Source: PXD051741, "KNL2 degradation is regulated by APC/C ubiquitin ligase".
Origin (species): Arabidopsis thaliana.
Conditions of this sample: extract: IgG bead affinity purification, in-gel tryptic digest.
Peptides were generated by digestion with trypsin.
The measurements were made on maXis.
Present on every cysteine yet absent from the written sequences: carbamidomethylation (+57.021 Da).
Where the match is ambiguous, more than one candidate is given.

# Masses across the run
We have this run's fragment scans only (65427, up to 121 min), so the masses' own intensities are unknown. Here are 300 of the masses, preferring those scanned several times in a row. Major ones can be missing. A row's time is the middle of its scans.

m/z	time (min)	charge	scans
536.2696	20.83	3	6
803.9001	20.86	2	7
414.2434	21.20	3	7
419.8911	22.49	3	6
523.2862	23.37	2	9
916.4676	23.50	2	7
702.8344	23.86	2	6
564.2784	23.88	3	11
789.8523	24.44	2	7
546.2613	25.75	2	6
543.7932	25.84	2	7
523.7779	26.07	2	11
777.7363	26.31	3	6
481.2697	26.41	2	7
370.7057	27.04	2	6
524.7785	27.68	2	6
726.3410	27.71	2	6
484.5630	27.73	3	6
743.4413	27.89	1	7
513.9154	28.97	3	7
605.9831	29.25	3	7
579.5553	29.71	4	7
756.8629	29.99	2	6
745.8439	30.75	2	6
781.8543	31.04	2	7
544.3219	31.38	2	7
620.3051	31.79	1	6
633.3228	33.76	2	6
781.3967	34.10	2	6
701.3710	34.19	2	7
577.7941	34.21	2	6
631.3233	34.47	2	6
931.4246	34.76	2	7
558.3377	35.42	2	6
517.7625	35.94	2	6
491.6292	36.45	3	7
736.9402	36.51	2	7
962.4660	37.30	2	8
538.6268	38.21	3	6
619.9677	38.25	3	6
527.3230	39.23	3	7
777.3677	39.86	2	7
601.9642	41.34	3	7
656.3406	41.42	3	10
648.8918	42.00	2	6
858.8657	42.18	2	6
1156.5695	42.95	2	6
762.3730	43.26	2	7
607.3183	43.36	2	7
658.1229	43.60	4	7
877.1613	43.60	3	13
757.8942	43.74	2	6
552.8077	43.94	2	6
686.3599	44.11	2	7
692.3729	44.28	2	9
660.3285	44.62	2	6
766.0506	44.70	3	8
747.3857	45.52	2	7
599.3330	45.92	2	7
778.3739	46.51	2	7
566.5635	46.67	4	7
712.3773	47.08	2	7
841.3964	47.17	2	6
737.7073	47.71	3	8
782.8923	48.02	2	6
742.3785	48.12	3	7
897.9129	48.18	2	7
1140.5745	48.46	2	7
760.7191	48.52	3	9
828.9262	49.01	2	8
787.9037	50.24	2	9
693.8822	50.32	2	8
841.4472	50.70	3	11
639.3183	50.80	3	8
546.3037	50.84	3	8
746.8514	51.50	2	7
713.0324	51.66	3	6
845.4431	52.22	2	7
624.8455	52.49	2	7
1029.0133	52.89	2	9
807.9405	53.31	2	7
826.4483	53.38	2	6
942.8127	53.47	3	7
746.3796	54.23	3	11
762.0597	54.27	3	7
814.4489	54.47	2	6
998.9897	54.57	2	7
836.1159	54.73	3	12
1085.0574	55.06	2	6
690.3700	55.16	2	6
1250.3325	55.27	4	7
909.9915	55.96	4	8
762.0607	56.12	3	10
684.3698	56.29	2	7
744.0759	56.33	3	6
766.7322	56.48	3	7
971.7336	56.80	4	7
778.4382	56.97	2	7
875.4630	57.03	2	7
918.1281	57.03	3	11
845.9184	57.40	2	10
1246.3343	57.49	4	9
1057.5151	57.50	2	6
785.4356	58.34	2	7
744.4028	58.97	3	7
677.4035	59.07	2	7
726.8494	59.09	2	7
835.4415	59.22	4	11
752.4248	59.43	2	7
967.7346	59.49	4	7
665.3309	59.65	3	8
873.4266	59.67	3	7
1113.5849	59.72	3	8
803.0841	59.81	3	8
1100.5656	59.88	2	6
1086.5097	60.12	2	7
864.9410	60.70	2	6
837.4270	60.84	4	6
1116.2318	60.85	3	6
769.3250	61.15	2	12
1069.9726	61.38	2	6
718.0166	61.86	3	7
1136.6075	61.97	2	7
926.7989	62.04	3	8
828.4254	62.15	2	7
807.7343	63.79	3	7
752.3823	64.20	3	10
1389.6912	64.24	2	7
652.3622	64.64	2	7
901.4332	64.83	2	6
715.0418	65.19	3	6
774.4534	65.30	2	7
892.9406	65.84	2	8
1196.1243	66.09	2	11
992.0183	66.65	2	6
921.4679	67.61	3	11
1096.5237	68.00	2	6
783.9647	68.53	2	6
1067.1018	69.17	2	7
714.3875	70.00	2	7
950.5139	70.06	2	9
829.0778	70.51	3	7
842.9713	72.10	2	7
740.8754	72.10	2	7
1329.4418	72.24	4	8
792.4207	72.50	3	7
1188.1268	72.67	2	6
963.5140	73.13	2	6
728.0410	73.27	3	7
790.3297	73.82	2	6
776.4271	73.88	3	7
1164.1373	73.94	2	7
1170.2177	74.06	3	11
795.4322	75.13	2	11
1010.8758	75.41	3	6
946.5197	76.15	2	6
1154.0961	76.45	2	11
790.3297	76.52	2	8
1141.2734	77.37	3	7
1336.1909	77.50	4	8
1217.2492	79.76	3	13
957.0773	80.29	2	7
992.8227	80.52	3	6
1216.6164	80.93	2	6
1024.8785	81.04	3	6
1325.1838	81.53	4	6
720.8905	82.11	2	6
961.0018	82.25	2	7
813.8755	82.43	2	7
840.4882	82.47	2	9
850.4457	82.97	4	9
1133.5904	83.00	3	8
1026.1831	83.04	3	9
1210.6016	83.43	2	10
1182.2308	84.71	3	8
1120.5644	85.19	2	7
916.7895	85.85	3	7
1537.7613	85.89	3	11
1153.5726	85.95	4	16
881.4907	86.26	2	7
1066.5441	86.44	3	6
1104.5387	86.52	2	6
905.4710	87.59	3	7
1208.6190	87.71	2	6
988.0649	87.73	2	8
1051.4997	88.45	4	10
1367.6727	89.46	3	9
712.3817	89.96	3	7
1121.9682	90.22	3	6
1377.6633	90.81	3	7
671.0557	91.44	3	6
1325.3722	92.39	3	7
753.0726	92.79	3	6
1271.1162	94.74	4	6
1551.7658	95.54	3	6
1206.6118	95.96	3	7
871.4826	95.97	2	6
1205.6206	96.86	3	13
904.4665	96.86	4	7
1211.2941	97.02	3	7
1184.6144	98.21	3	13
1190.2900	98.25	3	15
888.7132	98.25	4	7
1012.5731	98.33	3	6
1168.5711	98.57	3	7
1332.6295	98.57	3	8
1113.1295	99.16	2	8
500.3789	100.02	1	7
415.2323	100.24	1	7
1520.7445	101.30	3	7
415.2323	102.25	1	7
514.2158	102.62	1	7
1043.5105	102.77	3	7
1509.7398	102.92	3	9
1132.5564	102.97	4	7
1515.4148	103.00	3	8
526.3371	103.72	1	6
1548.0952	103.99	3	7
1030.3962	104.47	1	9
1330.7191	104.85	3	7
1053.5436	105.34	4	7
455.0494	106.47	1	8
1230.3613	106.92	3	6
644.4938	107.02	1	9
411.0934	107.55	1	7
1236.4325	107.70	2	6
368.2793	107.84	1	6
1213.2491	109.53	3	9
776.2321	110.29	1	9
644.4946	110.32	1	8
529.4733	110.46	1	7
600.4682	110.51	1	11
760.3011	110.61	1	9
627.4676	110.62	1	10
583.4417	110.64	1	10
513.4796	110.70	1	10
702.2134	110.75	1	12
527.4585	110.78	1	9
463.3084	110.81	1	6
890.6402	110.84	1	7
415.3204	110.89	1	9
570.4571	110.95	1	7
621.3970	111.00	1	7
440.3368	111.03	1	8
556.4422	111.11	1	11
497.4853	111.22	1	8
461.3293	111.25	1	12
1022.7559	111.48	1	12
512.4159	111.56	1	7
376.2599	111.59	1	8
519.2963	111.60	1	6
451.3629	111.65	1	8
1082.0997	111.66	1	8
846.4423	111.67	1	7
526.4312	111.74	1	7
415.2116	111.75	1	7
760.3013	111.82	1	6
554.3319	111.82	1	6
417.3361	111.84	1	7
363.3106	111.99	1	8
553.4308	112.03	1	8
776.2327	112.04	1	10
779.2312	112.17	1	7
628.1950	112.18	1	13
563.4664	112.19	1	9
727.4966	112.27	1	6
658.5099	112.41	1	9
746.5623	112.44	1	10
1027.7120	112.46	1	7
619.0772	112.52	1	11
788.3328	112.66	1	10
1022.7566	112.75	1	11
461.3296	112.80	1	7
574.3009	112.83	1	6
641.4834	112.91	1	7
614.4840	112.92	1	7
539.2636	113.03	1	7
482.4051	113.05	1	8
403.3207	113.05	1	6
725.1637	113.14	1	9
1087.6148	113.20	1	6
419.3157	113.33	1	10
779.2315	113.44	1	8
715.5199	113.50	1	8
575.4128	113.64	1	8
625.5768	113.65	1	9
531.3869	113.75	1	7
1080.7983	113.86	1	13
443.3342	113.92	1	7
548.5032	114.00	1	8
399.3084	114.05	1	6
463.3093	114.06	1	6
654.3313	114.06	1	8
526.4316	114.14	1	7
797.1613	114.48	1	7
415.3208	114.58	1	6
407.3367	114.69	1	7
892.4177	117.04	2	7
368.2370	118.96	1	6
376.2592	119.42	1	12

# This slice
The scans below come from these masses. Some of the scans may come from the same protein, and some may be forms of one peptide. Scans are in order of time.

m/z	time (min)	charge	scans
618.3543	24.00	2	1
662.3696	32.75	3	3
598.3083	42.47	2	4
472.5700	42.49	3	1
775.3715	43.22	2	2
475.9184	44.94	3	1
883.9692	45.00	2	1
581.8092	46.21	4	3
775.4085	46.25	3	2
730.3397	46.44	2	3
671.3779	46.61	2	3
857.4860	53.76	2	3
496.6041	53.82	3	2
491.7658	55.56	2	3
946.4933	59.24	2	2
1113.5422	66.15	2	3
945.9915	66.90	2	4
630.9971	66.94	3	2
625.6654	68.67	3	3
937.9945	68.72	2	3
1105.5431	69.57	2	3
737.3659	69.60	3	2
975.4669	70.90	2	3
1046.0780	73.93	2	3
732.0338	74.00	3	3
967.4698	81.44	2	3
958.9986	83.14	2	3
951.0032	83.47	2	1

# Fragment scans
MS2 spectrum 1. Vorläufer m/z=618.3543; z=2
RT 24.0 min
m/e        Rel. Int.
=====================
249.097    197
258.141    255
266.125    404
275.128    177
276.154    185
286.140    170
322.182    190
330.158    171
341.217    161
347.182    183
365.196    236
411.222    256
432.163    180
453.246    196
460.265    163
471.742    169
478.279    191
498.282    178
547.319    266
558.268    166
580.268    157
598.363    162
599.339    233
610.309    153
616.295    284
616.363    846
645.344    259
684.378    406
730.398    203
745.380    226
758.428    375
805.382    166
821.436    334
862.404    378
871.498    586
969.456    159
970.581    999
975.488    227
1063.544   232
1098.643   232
Assignments: 249.097: b2-NH3, 266.125: b2, 341.217: internal QVL, 347.182: b3-H2O, 365.196: b3, 460.265: b4-H2O, 478.279: b4, 498.282: y4, 645.344: y5, 758.428: y6, 871.498: y7, 970.581: y8, 1098.643: y9
What it could be: {"HQVLIFVHSR": "almost certain"}
Protein: DExH-box ATP-dependent RNA helicase DExH12 (BRR2A, Q9SYP1) (or a close relative)

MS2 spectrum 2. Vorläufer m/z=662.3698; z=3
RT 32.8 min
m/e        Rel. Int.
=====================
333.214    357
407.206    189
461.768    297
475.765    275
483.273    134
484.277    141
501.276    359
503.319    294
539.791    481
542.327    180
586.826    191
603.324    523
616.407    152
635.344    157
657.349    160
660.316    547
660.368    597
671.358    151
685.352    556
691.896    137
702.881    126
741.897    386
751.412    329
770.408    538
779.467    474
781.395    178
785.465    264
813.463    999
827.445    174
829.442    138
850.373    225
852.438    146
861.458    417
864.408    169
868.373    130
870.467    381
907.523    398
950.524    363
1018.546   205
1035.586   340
Assignments: 333.214: y3, 407.206: b3, 475.765: b8 2+, 503.319: y5, 539.791: b9 2+, 586.826: y10 2+, 603.324: b5, 616.407: y6, 685.352: b11 2+, 691.896: y12 2+, 741.897: b12 2+, 770.408: b13 2+, 779.467: y7, 785.465: a7, 813.463: b7, 861.458: b15-H2O 2+, 870.467: b15 2+, 907.523: y8, 950.524: b8, 1035.586: y9
What it could be: {"SYRPVPLHQQYIGISVK": "almost certain"}
Protein: DExH-box ATP-dependent RNA helicase DExH12 (BRR2A, Q9SYP1)

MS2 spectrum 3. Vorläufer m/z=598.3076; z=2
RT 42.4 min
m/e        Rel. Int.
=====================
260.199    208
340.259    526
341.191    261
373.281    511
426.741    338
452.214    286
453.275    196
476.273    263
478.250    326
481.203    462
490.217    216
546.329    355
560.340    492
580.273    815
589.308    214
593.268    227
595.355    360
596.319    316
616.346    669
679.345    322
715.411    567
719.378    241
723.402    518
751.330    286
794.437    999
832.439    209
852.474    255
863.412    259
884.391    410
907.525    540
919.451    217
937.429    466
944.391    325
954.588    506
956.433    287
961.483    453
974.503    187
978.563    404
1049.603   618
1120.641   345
Assignments: 426.741: y7 2+, 476.273: y8 2+, 481.203: b4, 580.273: b5, 589.308: prec-H2O 2+, 616.346: y5, 715.411: y6, 852.474: y7, 863.412: b7
What it could be: {"DEVHVPWVSK": "almost certain"}
Protein: DExH-box ATP-dependent RNA helicase DExH12 (BRR2A, Q9SYP1) (or a close relative)

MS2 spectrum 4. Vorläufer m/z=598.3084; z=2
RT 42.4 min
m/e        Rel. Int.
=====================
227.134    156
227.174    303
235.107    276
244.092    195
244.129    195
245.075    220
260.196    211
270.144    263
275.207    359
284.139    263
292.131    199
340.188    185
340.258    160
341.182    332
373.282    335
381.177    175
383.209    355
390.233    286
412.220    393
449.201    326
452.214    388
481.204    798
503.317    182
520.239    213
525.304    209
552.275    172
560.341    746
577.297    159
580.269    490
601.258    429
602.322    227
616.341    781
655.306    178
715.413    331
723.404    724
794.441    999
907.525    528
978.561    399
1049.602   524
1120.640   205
Assignments: 245.075: b2, 481.204: b4, 552.275: a5, 580.269: b5, 616.341: y5, 715.413: y6
What it could be: {"DEVHVPWVSK": "about even"}
Protein: DExH-box ATP-dependent RNA helicase DExH12 (BRR2A, Q9SYP1) (or a close relative), if the peptide is right

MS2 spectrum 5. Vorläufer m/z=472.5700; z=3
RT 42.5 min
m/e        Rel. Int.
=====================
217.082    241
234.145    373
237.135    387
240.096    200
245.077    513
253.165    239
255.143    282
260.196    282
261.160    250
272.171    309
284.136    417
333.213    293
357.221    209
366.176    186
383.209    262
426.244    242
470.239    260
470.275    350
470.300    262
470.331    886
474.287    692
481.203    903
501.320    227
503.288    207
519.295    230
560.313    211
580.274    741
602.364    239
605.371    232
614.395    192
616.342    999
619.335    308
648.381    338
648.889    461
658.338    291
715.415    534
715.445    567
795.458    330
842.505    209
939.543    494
Assignments: 234.145: y2, 333.213: y3, 519.295: y4, 616.342: y5, 715.415: y6
What it could be: {"GYDEVHVPWVSK": "highly likely"}
Protein: DExH-box ATP-dependent RNA helicase DExH12 (BRR2A, Q9SYP1)

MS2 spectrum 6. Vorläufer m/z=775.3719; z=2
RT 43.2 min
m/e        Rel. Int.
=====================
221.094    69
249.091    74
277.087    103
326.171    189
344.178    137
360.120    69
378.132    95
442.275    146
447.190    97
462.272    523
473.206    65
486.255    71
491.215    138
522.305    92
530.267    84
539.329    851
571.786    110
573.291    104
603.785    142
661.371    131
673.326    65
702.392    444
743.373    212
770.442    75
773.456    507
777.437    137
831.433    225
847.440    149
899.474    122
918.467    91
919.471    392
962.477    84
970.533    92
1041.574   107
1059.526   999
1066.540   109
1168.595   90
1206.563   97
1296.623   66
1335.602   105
Assignments: 326.171: b3-H2O, 344.178: b3, 360.120: internal M(ox)PD, 378.132: internal TEM(ox), 462.272: y4, 473.206: b4-H2O, 491.215: b4, 530.267: y9 2+, 571.786: y10-CH4SO 2+, 603.785: y10 2+, 661.371: y6, 743.373: prec-CH4SO 2+, 847.440: y7, 962.477: y8, 1059.526: y9, 1206.563: y10, 1335.602: y11
What it could be: {"ITEM(ox)PDWAQPAFK": "almost certain"}
Protein: DExH-box ATP-dependent RNA helicase DExH12 (BRR2A, Q9SYP1)

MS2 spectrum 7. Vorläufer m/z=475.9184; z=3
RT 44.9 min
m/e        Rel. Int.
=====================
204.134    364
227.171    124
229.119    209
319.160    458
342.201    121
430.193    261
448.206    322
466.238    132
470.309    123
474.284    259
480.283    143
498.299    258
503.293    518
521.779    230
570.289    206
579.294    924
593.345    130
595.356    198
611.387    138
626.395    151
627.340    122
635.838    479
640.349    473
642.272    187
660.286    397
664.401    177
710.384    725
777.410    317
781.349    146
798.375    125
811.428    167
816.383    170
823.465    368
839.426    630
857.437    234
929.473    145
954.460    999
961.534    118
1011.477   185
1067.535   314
Assignments: 503.293: y5, 640.349: y6, 777.410: y7, 961.534: y9
What it could be: {"PYGFAIHHAGLSR": "more likely than not"}
Protein: DExH-box ATP-dependent RNA helicase DExH12 (BRR2A, Q9SYP1), if the peptide is right

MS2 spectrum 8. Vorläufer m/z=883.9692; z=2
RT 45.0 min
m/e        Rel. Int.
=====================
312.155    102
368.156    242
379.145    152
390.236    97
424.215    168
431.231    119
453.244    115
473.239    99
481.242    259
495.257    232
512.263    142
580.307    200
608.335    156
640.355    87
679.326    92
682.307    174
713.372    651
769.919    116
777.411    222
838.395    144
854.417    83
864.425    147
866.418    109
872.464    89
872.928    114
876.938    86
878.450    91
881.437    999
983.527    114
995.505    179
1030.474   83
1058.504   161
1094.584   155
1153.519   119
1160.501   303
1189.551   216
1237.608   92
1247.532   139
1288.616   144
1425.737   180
Assignments: 640.355: y6, 713.372: y13 2+, 769.919: y14 2+, 777.411: y7, 1425.737: y13
What it could be: {"DILPYGFAIHHAGLSR": "highly likely"}
Protein: DExH-box ATP-dependent RNA helicase DExH12 (BRR2A, Q9SYP1)

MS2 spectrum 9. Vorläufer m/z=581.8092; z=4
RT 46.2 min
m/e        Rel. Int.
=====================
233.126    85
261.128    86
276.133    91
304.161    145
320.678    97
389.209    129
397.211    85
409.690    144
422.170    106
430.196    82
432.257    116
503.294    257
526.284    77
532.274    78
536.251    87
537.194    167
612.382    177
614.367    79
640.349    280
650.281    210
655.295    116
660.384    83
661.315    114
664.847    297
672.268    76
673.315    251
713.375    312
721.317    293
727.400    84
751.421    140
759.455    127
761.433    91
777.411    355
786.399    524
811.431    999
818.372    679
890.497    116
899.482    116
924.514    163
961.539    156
Against scan 8, this peptide measures about 557.28 Da heavier. Recurring here: that scan's y6, y7 and y13 2+.
Assignments: 276.133: internal GFA, 320.678: y6 2+, 389.209: y7 2+, 430.196: b4, 432.257: y4, 503.294: y5, 536.251: internal PYGFA, 640.349: y6, 664.847: y12 2+, 673.315: b6, 713.375: y13 2+, 777.411: y7, 786.399: b7, 890.497: y8, 899.482: b8, 961.539: y9
What it could be: {"NSDLKDILPYGFAIHHAGLSR": "almost certain"}
Protein: DExH-box ATP-dependent RNA helicase DExH12 (BRR2A, Q9SYP1)
Probable co-eluting peptide: RIPTDIDLPAIDCDK/3 at m/z 581.30, with 422.170: y3, 537.194: y4, 650.281: y5, 721.317: y6, 811.431: b7, 818.372: y7, 924.514: b8

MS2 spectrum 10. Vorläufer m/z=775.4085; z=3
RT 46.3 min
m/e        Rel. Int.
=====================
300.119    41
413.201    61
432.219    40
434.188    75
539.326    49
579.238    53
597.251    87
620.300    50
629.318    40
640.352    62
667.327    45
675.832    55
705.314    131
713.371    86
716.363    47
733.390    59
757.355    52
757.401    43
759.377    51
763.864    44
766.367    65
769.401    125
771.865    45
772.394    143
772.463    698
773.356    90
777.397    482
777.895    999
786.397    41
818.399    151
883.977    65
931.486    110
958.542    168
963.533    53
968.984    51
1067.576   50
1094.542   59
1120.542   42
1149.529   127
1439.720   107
Same neutral mass as scan 9, at another charge and at about the same time. Recurring here: that scan's b7, y6 and y13 2+.
Assignments: 640.352: y6, 713.371: y13 2+, 769.401: prec-H2O 3+, 786.397: b7, 883.977: y16 2+
What it could be: {"NSDLKDILPYGFAIHHAGLSR": "highly likely"}
Protein: DExH-box ATP-dependent RNA helicase DExH12 (BRR2A, Q9SYP1)

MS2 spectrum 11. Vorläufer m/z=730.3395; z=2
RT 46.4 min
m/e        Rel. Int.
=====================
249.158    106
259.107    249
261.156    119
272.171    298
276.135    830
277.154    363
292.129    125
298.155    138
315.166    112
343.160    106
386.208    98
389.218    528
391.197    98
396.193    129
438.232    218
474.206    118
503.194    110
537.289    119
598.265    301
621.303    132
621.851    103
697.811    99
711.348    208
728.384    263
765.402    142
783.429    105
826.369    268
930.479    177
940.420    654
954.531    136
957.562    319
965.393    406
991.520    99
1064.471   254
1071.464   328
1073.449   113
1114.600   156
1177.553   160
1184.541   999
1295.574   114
Assignments: 259.107: b2-NH3, 276.135: b2, 292.129: internal YQ, 343.160: internal NDL, 389.218: b3, 438.232: y3, 503.194: internal NDLC, 598.265: y4, 711.348: y5, 826.369: y6, 940.420: y7, 1071.464: y8, 1184.541: y9
What it could be: {"FQLMNDLCYQK": "about even", "FQLMNDICYQK": "about even"}
Mass alone cannot separate the I and L versions.
Protein: DExH-box ATP-dependent RNA helicase DExH12 (BRR2A, Q9SYP1) (or a close relative)

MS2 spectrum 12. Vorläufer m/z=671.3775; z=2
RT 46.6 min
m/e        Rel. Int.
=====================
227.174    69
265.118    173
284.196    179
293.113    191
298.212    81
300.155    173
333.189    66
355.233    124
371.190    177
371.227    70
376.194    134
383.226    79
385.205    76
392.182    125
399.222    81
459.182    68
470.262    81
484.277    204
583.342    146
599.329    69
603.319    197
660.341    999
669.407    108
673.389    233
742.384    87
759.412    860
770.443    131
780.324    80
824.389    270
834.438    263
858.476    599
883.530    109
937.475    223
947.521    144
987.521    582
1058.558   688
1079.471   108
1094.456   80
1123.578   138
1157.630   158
Assignments: 284.196: b3, 300.155: internal VAE, 355.233: b4, 376.194: y3, 385.205: internal EVVG, 399.222: internal VAEV, 484.277: b5, 583.342: b6, 603.319: y5, 660.341: y6, 742.384: y7-NH3, 759.412: y7, 858.476: y8, 987.521: y9, 1058.558: y10, 1157.630: y11
What it could be: {"ALVAEVVGNLSNR": "almost certain"}
Protein: DExH-box ATP-dependent RNA helicase DExH12 (BRR2A, Q9SYP1)

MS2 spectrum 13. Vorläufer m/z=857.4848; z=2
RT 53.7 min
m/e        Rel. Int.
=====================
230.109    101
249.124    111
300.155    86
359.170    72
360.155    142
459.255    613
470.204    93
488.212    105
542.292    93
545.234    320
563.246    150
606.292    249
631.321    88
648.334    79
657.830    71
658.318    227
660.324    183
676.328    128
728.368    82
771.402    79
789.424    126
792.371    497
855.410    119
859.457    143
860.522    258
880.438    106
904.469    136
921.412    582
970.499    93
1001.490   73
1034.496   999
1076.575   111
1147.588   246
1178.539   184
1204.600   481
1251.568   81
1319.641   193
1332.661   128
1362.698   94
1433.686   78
Assignments: 631.321: y10 2+, 904.469: y7
What it could be: {"LLIIDEIHLLHDNR": "about even"}
Protein: DExH-box ATP-dependent RNA helicase DExH12 (BRR2A, Q9SYP1), if the peptide is right

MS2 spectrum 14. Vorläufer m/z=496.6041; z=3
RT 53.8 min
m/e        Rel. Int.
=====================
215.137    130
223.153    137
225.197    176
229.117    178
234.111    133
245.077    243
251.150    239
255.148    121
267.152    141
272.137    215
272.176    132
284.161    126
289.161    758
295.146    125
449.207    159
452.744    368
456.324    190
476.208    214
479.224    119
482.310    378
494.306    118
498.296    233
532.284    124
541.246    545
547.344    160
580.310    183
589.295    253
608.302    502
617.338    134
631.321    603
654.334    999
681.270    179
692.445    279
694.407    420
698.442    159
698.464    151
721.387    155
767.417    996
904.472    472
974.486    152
Assignments: 229.117: internal ID, 245.077: internal DE, 251.150: internal IH, 272.137: y2-NH3, 289.161: y2, 452.744: y7 2+, 541.246: y4, 631.321: y10 2+, 654.334: y5, 721.387: b6, 767.417: y6, 904.472: y7
What it could be: {"IIDEIHLLHDNR": "almost certain"}
Protein: DExH-box ATP-dependent RNA helicase DExH12 (BRR2A, Q9SYP1)

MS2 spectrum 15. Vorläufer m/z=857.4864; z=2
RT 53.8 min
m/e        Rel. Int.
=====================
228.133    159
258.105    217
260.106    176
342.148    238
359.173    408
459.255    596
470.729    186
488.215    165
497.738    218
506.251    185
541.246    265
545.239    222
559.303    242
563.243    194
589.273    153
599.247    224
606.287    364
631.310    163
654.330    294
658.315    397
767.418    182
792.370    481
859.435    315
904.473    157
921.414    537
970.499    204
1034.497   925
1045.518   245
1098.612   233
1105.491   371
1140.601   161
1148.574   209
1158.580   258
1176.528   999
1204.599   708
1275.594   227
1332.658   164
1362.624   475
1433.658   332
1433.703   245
Relative to scan 14, this peptide measures about 226.17 Da heavier. The peaks in common include scan 14's y4, y5, y6, y7 and y10 2+.
Assignments: 541.246: y4, 631.310: y10 2+, 654.330: y5, 767.418: y6, 904.473: y7
What it could be: {"LLIIDEIHLLHDNR": "highly likely"}
Protein: DExH-box ATP-dependent RNA helicase DExH12 (BRR2A, Q9SYP1)

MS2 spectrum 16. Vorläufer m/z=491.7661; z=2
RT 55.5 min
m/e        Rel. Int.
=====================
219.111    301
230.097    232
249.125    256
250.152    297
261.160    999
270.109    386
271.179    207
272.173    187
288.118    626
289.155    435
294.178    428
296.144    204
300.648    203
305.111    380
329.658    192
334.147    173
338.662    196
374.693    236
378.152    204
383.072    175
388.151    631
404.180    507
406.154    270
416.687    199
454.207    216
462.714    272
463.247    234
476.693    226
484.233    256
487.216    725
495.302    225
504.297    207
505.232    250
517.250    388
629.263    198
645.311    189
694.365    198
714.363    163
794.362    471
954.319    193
Assignments: 261.160: a2, 270.109: internal DTA-H2O, 288.118: internal DTA, 289.155: b2, 294.178: y2, 404.180: b3, 487.216: b4-H2O, 505.232: b4, 694.365: y6
What it could be: {"(+26)-VYDTALFK": "highly likely"}
Protein: DExH-box ATP-dependent RNA helicase DExH12 (BRR2A, Q9SYP1)

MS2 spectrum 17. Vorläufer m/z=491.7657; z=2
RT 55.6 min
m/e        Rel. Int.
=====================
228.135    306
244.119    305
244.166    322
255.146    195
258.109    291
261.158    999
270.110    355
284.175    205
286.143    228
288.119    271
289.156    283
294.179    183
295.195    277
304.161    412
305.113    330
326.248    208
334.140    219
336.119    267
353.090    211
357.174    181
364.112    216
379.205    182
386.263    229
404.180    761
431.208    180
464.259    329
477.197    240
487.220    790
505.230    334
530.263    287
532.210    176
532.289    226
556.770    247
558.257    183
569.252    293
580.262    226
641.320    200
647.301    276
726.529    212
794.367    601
The same precursor as scan 16 and at about the same time. Recurring here: that scan's b2, b3, b4 and y2.
Assignments: 261.158: a2, 270.110: internal DTA-H2O, 288.119: internal DTA, 289.156: b2, 294.179: y2, 404.180: b3, 487.220: b4-H2O, 505.230: b4, 558.257: b5-H2O
What it could be: {"(+26)-VYDTALFK": "highly likely"}
Protein: DExH-box ATP-dependent RNA helicase DExH12 (BRR2A, Q9SYP1)

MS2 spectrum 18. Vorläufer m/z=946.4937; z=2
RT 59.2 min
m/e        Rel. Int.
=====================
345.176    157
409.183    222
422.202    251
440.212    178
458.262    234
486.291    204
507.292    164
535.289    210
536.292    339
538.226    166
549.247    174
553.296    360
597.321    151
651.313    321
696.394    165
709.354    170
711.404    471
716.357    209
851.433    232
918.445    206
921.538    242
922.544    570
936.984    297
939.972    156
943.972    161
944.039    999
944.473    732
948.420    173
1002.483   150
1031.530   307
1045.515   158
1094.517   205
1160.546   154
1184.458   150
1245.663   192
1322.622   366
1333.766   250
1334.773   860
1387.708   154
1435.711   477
Assignments: 549.247: y4, 918.445: y7, 936.984: prec-H2O 2+, 1031.530: y8, 1245.663: y10
What it could be: {"TNVAM(ox)LTILQQLEMNR selected as M+1": "about even"}
Protein: DExH-box ATP-dependent RNA helicase DExH12 (BRR2A, Q9SYP1), if the peptide is right

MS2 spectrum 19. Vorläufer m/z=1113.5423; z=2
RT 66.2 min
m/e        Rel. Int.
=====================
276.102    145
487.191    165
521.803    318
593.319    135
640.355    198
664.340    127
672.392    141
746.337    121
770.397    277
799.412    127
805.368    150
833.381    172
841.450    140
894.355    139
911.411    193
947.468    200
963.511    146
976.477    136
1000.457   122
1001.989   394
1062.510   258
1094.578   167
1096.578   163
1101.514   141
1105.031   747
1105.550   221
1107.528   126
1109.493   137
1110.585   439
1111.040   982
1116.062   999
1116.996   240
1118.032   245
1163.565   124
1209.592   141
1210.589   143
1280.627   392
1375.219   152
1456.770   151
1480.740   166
Assignments: 276.102: b2, 487.191: b4-NH3, 746.337: b6, 1000.457: b9-NH3, 1062.510: y10, 1105.031: prec-NH3 2+, 1209.592: y11, 1210.589: y11 13C, 1280.627: y12, 1480.740: y14
What it could be: {"QM(ox)LDLESLAFDQGGLLM(ox)ANK": "highly likely"}
Protein: DExH-box ATP-dependent RNA helicase DExH12 (BRR2A, Q9SYP1)

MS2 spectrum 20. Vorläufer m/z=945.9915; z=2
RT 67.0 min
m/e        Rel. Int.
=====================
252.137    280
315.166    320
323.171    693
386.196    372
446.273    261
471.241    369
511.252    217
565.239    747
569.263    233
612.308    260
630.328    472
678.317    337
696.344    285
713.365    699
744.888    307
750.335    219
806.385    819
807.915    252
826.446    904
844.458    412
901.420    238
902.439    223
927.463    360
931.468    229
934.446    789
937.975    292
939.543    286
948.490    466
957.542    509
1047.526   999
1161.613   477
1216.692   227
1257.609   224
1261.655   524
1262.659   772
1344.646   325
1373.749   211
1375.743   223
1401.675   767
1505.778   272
Assignments: 315.166: b3, 565.239: y4, 630.328: b6, 678.317: y5, 713.365: b7-H2O, 806.385: y6, 826.446: b8-H2O, 844.458: b8, 934.446: y7, 957.542: b9, 1047.526: y8, 1261.655: y10, 1262.659: y10 13C, 1505.778: y12
What it could be: {"TNVAMLTILQQLEM(ox)NR": "almost certain"}
Protein: DExH-box ATP-dependent RNA helicase DExH12 (BRR2A, Q9SYP1)

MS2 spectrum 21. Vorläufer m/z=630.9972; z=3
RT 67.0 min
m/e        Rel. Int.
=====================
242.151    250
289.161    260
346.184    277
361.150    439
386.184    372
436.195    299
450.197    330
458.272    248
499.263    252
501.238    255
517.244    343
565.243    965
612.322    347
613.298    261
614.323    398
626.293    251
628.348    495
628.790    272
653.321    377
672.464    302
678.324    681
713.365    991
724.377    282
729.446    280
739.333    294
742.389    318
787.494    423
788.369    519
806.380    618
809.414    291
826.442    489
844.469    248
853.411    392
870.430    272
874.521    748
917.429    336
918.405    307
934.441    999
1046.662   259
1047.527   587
The same neutral mass as scan 20, at another charge and at about the same time. The peaks in common include that scan's b8, y4, y5, y6, y7 and y8.
Assignments: 242.151: internal LQ, 289.161: y2, 436.195: y3, 501.238: y4-CH4SO, 517.244: b5, 565.243: y4, 612.322: b6-H2O, 613.298: b6-NH3, 614.323: y5-CH4SO, 678.324: y5, 713.365: b7-H2O, 742.389: y6-CH4SO, 788.369: y6-H2O, 806.380: y6, 826.442: b8-H2O, 844.469: b8, 917.429: y7-NH3, 934.441: y7, 1047.527: y8
What it could be: {"TNVAMLTILQQLEM(ox)NR": "almost certain"}
Protein: DExH-box ATP-dependent RNA helicase DExH12 (BRR2A, Q9SYP1)

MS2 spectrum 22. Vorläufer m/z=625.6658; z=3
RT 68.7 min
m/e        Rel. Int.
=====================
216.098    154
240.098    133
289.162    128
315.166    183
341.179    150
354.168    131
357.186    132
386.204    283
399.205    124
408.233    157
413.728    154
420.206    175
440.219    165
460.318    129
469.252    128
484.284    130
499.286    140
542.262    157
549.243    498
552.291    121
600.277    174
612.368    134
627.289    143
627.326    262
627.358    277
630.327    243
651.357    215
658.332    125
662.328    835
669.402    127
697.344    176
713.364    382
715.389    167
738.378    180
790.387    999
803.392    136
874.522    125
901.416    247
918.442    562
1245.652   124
Compared with scan 20, this peptide measures about 15.99 Da lighter. Shared peaks include that scan's b3 and b6. Moved by the same mass: scan 20's y4 to 549.243, y5 to 662.328, y6 to 790.387, y7 to 918.442, y10 to 1245.652.
Assignments: 216.098: b2, 289.162: y2, 315.166: b3, 386.204: b4, 420.206: y3, 549.243: y4, 630.327: b6, 662.328: y5, 713.364: b7-H2O, 790.387: y6, 901.416: y7-NH3, 918.442: y7, 1245.652: y10
What it could be: {"TNVAMLTILQQLEMNR": "almost certain"}
Protein: DExH-box ATP-dependent RNA helicase DExH12 (BRR2A, Q9SYP1)

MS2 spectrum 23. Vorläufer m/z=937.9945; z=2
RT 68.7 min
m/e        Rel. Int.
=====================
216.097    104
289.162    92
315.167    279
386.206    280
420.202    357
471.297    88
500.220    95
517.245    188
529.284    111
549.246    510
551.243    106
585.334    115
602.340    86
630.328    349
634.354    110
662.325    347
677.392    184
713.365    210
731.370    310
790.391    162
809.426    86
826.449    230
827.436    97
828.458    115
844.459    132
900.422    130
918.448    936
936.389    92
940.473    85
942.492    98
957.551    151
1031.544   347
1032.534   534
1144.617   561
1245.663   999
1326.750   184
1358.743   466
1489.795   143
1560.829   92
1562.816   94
Same neutral mass as scan 22, in a different charge state and at about the same time. Shared peaks include scan 22's b6, y2, y3, y4, y5, y6, y7 and y10.
Assignments: 216.097: b2, 289.162: y2, 315.167: b3, 386.206: b4, 420.202: y3, 500.220: b5-NH3, 517.245: b5, 549.246: y4, 630.328: b6, 662.325: y5, 713.365: b7-H2O, 731.370: b7, 790.391: y6, 826.449: b8-H2O, 827.436: b8-NH3, 844.459: b8, 918.448: y7, 957.551: b9, 1031.544: y8, 1144.617: y9, 1245.663: y10, 1326.750: b12, 1358.743: y11, 1489.795: y12, 1560.829: y13
What it could be: {"TNVAMLTILQQLEMNR": "almost certain"}
Protein: DExH-box ATP-dependent RNA helicase DExH12 (BRR2A, Q9SYP1)

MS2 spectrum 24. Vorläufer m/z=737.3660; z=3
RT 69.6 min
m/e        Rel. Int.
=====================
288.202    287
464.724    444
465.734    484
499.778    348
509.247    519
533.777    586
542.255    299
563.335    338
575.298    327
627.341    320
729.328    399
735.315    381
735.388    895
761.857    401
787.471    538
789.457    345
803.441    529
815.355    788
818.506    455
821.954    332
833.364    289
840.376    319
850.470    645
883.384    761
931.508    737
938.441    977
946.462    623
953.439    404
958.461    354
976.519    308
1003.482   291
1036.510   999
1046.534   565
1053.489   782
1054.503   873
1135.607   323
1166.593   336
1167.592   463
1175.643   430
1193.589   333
Assignments: 803.441: y8, 815.355: b7-H2O, 833.364: b7, 931.508: y9, 946.462: b8, 1046.534: y10, 1193.589: y11
What it could be: {"QM(ox)LDLESLAFDQGGLLMANK": "highly likely"}
Protein: DExH-box ATP-dependent RNA helicase DExH12 (BRR2A, Q9SYP1)

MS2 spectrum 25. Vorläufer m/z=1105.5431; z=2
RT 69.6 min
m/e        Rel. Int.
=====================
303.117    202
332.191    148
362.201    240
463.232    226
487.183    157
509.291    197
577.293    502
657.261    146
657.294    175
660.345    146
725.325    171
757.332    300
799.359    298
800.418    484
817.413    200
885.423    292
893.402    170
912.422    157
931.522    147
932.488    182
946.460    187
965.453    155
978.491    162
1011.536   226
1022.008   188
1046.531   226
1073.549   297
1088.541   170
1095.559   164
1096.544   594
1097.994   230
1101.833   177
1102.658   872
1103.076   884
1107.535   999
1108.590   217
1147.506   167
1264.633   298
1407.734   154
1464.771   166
Compared with scan 19, the neutral mass is about 16.00 Da lighter. Moved by the same mass: that scan's y10 to 1046.531, y12 to 1264.633, y14 to 1464.771.
Assignments: 332.191: y3, 463.232: y4, 487.183: b4-NH3, 946.460: b8, 1046.531: y10, 1073.549: prec-CH4SO 2+, 1096.544: prec-H2O 2+, 1264.633: y12, 1464.771: y14
What it could be: {"QM(ox)LDLESLAFDQGGLLMANK": "highly likely"}
Protein: DExH-box ATP-dependent RNA helicase DExH12 (BRR2A, Q9SYP1)

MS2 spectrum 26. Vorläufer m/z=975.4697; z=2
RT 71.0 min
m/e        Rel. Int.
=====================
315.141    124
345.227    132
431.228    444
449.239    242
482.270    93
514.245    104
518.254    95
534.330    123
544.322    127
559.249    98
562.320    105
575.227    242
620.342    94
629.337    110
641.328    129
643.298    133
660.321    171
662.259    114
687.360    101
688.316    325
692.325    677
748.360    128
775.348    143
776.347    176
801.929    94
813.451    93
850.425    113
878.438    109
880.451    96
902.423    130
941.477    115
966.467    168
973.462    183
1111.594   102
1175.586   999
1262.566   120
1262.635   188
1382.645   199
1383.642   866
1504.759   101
Assignments: 315.141: b3, 345.227: y3, 575.227: b5, 660.321: a6, 687.360: y6-CH4SO, 688.316: b6, 775.348: b7, 850.425: y7, 902.423: y15-H2O 2+, 966.467: prec-H2O 2+, 1111.594: y10-CH4SO, 1175.586: y10, 1262.635: y11, 1504.759: y13
What it could be: {"GAWMELSPLDVM(ox)QMLGR": "more likely than not", "GAWMELSPLDVMQM(ox)LGR": "less likely"}
Localization is not certain.
Protein: DExH-box ATP-dependent RNA helicase DExH12 (BRR2A, Q9SYP1)

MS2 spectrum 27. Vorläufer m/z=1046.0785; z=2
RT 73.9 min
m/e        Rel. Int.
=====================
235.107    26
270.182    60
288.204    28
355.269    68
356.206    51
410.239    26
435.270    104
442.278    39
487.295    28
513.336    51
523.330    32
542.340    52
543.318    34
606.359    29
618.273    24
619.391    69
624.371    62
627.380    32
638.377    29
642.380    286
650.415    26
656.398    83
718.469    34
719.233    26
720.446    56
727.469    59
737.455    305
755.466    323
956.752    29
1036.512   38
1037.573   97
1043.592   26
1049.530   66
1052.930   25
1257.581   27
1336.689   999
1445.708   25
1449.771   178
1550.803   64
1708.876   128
Assignments: 270.182: b3, 288.204: y2, 435.270: y3, 523.330: b6-H2O, 619.391: y5, 624.371: b7-H2O, 642.380: b7, 718.469: y6, 727.469: a8, 737.455: b8-H2O, 755.466: b8, 1037.573: prec-NH3 2+, 1336.689: y11, 1449.771: y12, 1550.803: y13, 1708.876: y15
What it could be: {"LVGLSATLPNYEDVALFLR": "almost certain"}
Protein: DExH-box ATP-dependent RNA helicase DExH12 (BRR2A, Q9SYP1)

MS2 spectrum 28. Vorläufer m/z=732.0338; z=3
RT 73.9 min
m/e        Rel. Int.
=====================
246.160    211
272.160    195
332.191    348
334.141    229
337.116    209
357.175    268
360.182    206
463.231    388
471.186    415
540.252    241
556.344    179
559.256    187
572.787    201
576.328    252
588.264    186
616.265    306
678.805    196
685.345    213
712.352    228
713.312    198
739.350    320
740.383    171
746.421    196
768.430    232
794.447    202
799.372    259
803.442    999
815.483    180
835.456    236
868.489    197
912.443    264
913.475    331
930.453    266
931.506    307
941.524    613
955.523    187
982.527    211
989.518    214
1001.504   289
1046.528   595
Against scan 25, the neutral mass is about 15.99 Da lighter. The peaks in common include scan 25's y3, y4 and y10. Shifted by that mass: scan 25's b8 to 930.453.
Assignments: 272.160: internal SLA, 332.191: y3, 334.141: internal AFD, 463.231: y4, 471.186: b4-NH3, 713.312: b6-NH3, 746.421: y7, 799.372: b7-H2O, 803.442: y8, 912.443: b8-H2O, 930.453: b8, 931.506: y9, 1001.504: b9, 1046.528: y10
What it could be: {"QMLDLESLAFDQGGLLMANK": "highly likely"}
Protein: DExH-box ATP-dependent RNA helicase DExH12 (BRR2A, Q9SYP1)

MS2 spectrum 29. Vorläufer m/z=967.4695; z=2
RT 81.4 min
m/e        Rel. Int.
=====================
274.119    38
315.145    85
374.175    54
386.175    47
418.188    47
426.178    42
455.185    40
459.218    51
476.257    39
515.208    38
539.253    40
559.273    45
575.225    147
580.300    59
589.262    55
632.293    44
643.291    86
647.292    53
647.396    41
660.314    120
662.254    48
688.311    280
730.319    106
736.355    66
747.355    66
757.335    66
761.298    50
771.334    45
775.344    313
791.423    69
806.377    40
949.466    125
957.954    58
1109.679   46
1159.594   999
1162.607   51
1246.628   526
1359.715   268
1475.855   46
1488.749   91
Assignments: 315.145: b3, 374.175: internal MEL, 476.257: y4, 575.225: b5, 580.300: y10 2+, 660.314: a6, 688.311: b6, 757.335: b7-H2O, 775.344: b7, 949.466: y8, 1159.594: y10, 1246.628: y11, 1359.715: y12, 1488.749: y13
What it could be: {"GAWMELSPLDVMQMLGR": "highly likely"}
Protein: DExH-box ATP-dependent RNA helicase DExH12 (BRR2A, Q9SYP1)

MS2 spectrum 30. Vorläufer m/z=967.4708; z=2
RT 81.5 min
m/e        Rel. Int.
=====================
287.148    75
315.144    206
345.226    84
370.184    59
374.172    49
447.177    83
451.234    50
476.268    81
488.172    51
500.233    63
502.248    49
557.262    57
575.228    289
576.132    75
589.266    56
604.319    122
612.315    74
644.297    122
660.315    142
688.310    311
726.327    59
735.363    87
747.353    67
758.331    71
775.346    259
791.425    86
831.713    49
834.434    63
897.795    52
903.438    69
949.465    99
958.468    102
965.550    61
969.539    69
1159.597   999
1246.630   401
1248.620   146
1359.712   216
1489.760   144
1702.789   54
Same precursor as scan 29 and at about the same time. The peaks in common include that scan's b5, b6, b7, y4, y8, y10, y11 and y12.
Assignments: 287.148: a3, 315.144: b3, 345.226: y3, 374.172: internal MEL, 476.268: y4, 575.228: b5, 604.319: y5, 660.315: a6, 688.310: b6, 735.363: y6, 747.353: a7, 775.346: b7, 834.434: y7, 903.438: y15 2+, 949.465: y8, 958.468: prec-H2O 2+, 1159.597: y10, 1246.630: y11, 1359.712: y12, 1702.789: b15
What it could be: {"GAWMELSPLDVMQMLGR": "almost certain"}
Protein: DExH-box ATP-dependent RNA helicase DExH12 (BRR2A, Q9SYP1)

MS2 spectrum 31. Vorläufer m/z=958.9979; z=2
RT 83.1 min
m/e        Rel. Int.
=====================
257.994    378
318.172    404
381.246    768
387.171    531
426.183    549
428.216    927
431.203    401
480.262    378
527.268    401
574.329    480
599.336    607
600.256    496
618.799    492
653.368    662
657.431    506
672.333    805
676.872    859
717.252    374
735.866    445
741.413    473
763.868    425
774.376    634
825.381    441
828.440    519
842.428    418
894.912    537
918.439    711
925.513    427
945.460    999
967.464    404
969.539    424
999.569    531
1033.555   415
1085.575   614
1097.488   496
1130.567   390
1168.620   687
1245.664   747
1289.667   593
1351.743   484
Assignments: nothing assigned
What it could be: unidentified

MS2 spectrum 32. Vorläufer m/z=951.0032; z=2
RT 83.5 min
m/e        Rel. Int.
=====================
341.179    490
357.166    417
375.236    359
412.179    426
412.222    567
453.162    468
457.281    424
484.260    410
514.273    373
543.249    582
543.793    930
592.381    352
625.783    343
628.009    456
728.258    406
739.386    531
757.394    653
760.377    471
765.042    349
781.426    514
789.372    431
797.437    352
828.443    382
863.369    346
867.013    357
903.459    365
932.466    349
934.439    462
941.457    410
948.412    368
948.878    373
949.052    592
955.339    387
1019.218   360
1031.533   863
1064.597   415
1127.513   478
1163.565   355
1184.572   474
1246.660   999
Assignments: 341.179: b3, 412.222: b4, 543.249: b5, 739.386: b7-H2O, 757.394: b7, 1031.533: y8
What it could be: {"(+26)-TNVAMLTILQQLEMNR": "less likely"}
Protein: DExH-box ATP-dependent RNA helicase DExH12 (BRR2A, Q9SYP1), if the peptide is right

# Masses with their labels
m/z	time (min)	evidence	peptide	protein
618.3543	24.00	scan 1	HQVLIFVHSR	BRR2A (or a close relative)
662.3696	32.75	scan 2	SYRPVPLHQQYIGISVK	BRR2A
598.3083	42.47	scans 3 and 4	DEVHVPWVSK	BRR2A (or a close relative)
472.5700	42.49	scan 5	GYDEVHVPWVSK	BRR2A
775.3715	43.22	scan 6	ITEM(ox)PDWAQPAFK	BRR2A
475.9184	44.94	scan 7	PYGFAIHHAGLSR (uncertain)	BRR2A, if the peptide is right
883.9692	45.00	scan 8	DILPYGFAIHHAGLSR	BRR2A
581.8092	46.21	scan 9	NSDLKDILPYGFAIHHAGLSR	BRR2A
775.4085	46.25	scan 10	NSDLKDILPYGFAIHHAGLSR	BRR2A
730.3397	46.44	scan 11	FQLMNDLCYQK (I or L uncertain)	BRR2A (or a close relative)
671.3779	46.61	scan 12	ALVAEVVGNLSNR	BRR2A
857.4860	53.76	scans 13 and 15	LLIIDEIHLLHDNR	BRR2A
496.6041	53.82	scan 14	IIDEIHLLHDNR	BRR2A
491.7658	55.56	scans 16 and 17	(+26)-VYDTALFK	BRR2A
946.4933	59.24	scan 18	TNVAM(ox)LTILQQLEMNR selected as M+1 (uncertain)	BRR2A, if the peptide is right
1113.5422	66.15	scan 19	QM(ox)LDLESLAFDQGGLLM(ox)ANK	BRR2A
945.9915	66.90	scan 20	TNVAMLTILQQLEM(ox)NR	BRR2A
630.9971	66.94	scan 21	TNVAMLTILQQLEM(ox)NR	BRR2A
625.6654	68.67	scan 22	TNVAMLTILQQLEMNR	BRR2A
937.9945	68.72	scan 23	TNVAMLTILQQLEMNR	BRR2A
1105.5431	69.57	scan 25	QM(ox)LDLESLAFDQGGLLMANK	BRR2A
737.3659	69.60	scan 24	QM(ox)LDLESLAFDQGGLLMANK	BRR2A
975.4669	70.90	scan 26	GAWMELSPLDVM(ox)QMLGR (site uncertain)	BRR2A
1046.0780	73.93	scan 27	LVGLSATLPNYEDVALFLR	BRR2A
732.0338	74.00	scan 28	QMLDLESLAFDQGGLLMANK	BRR2A
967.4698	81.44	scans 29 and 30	GAWMELSPLDVMQMLGR	BRR2A
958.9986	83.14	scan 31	unlabelled	-
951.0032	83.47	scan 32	(+26)-TNVAMLTILQQLEMNR (only a guess)	BRR2A, if the peptide is right

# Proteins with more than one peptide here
- Scans 1, 2, 3, 5, 6, 8, 9, 10, 11, 12, 14, 15, 16, 17, 19, 20, 21, 22, 23, 24, 25, 26, 27, 28, 29 and 30: 16 peptides of DExH-box ATP-dependent RNA helicase DExH12 (BRR2A, Q9SYP1). These scans cover residues 432-451, 466-477, 488-500, 512-519, 534-549, 570-582, 635-648, 672-690, 703-719, 725-735, 743-752, 795-815 and 863-879 of its 2171 residues. 3 of the peptides could also come from a close relative. Scans 4, 7, 13, 18 and 32 may belong here too.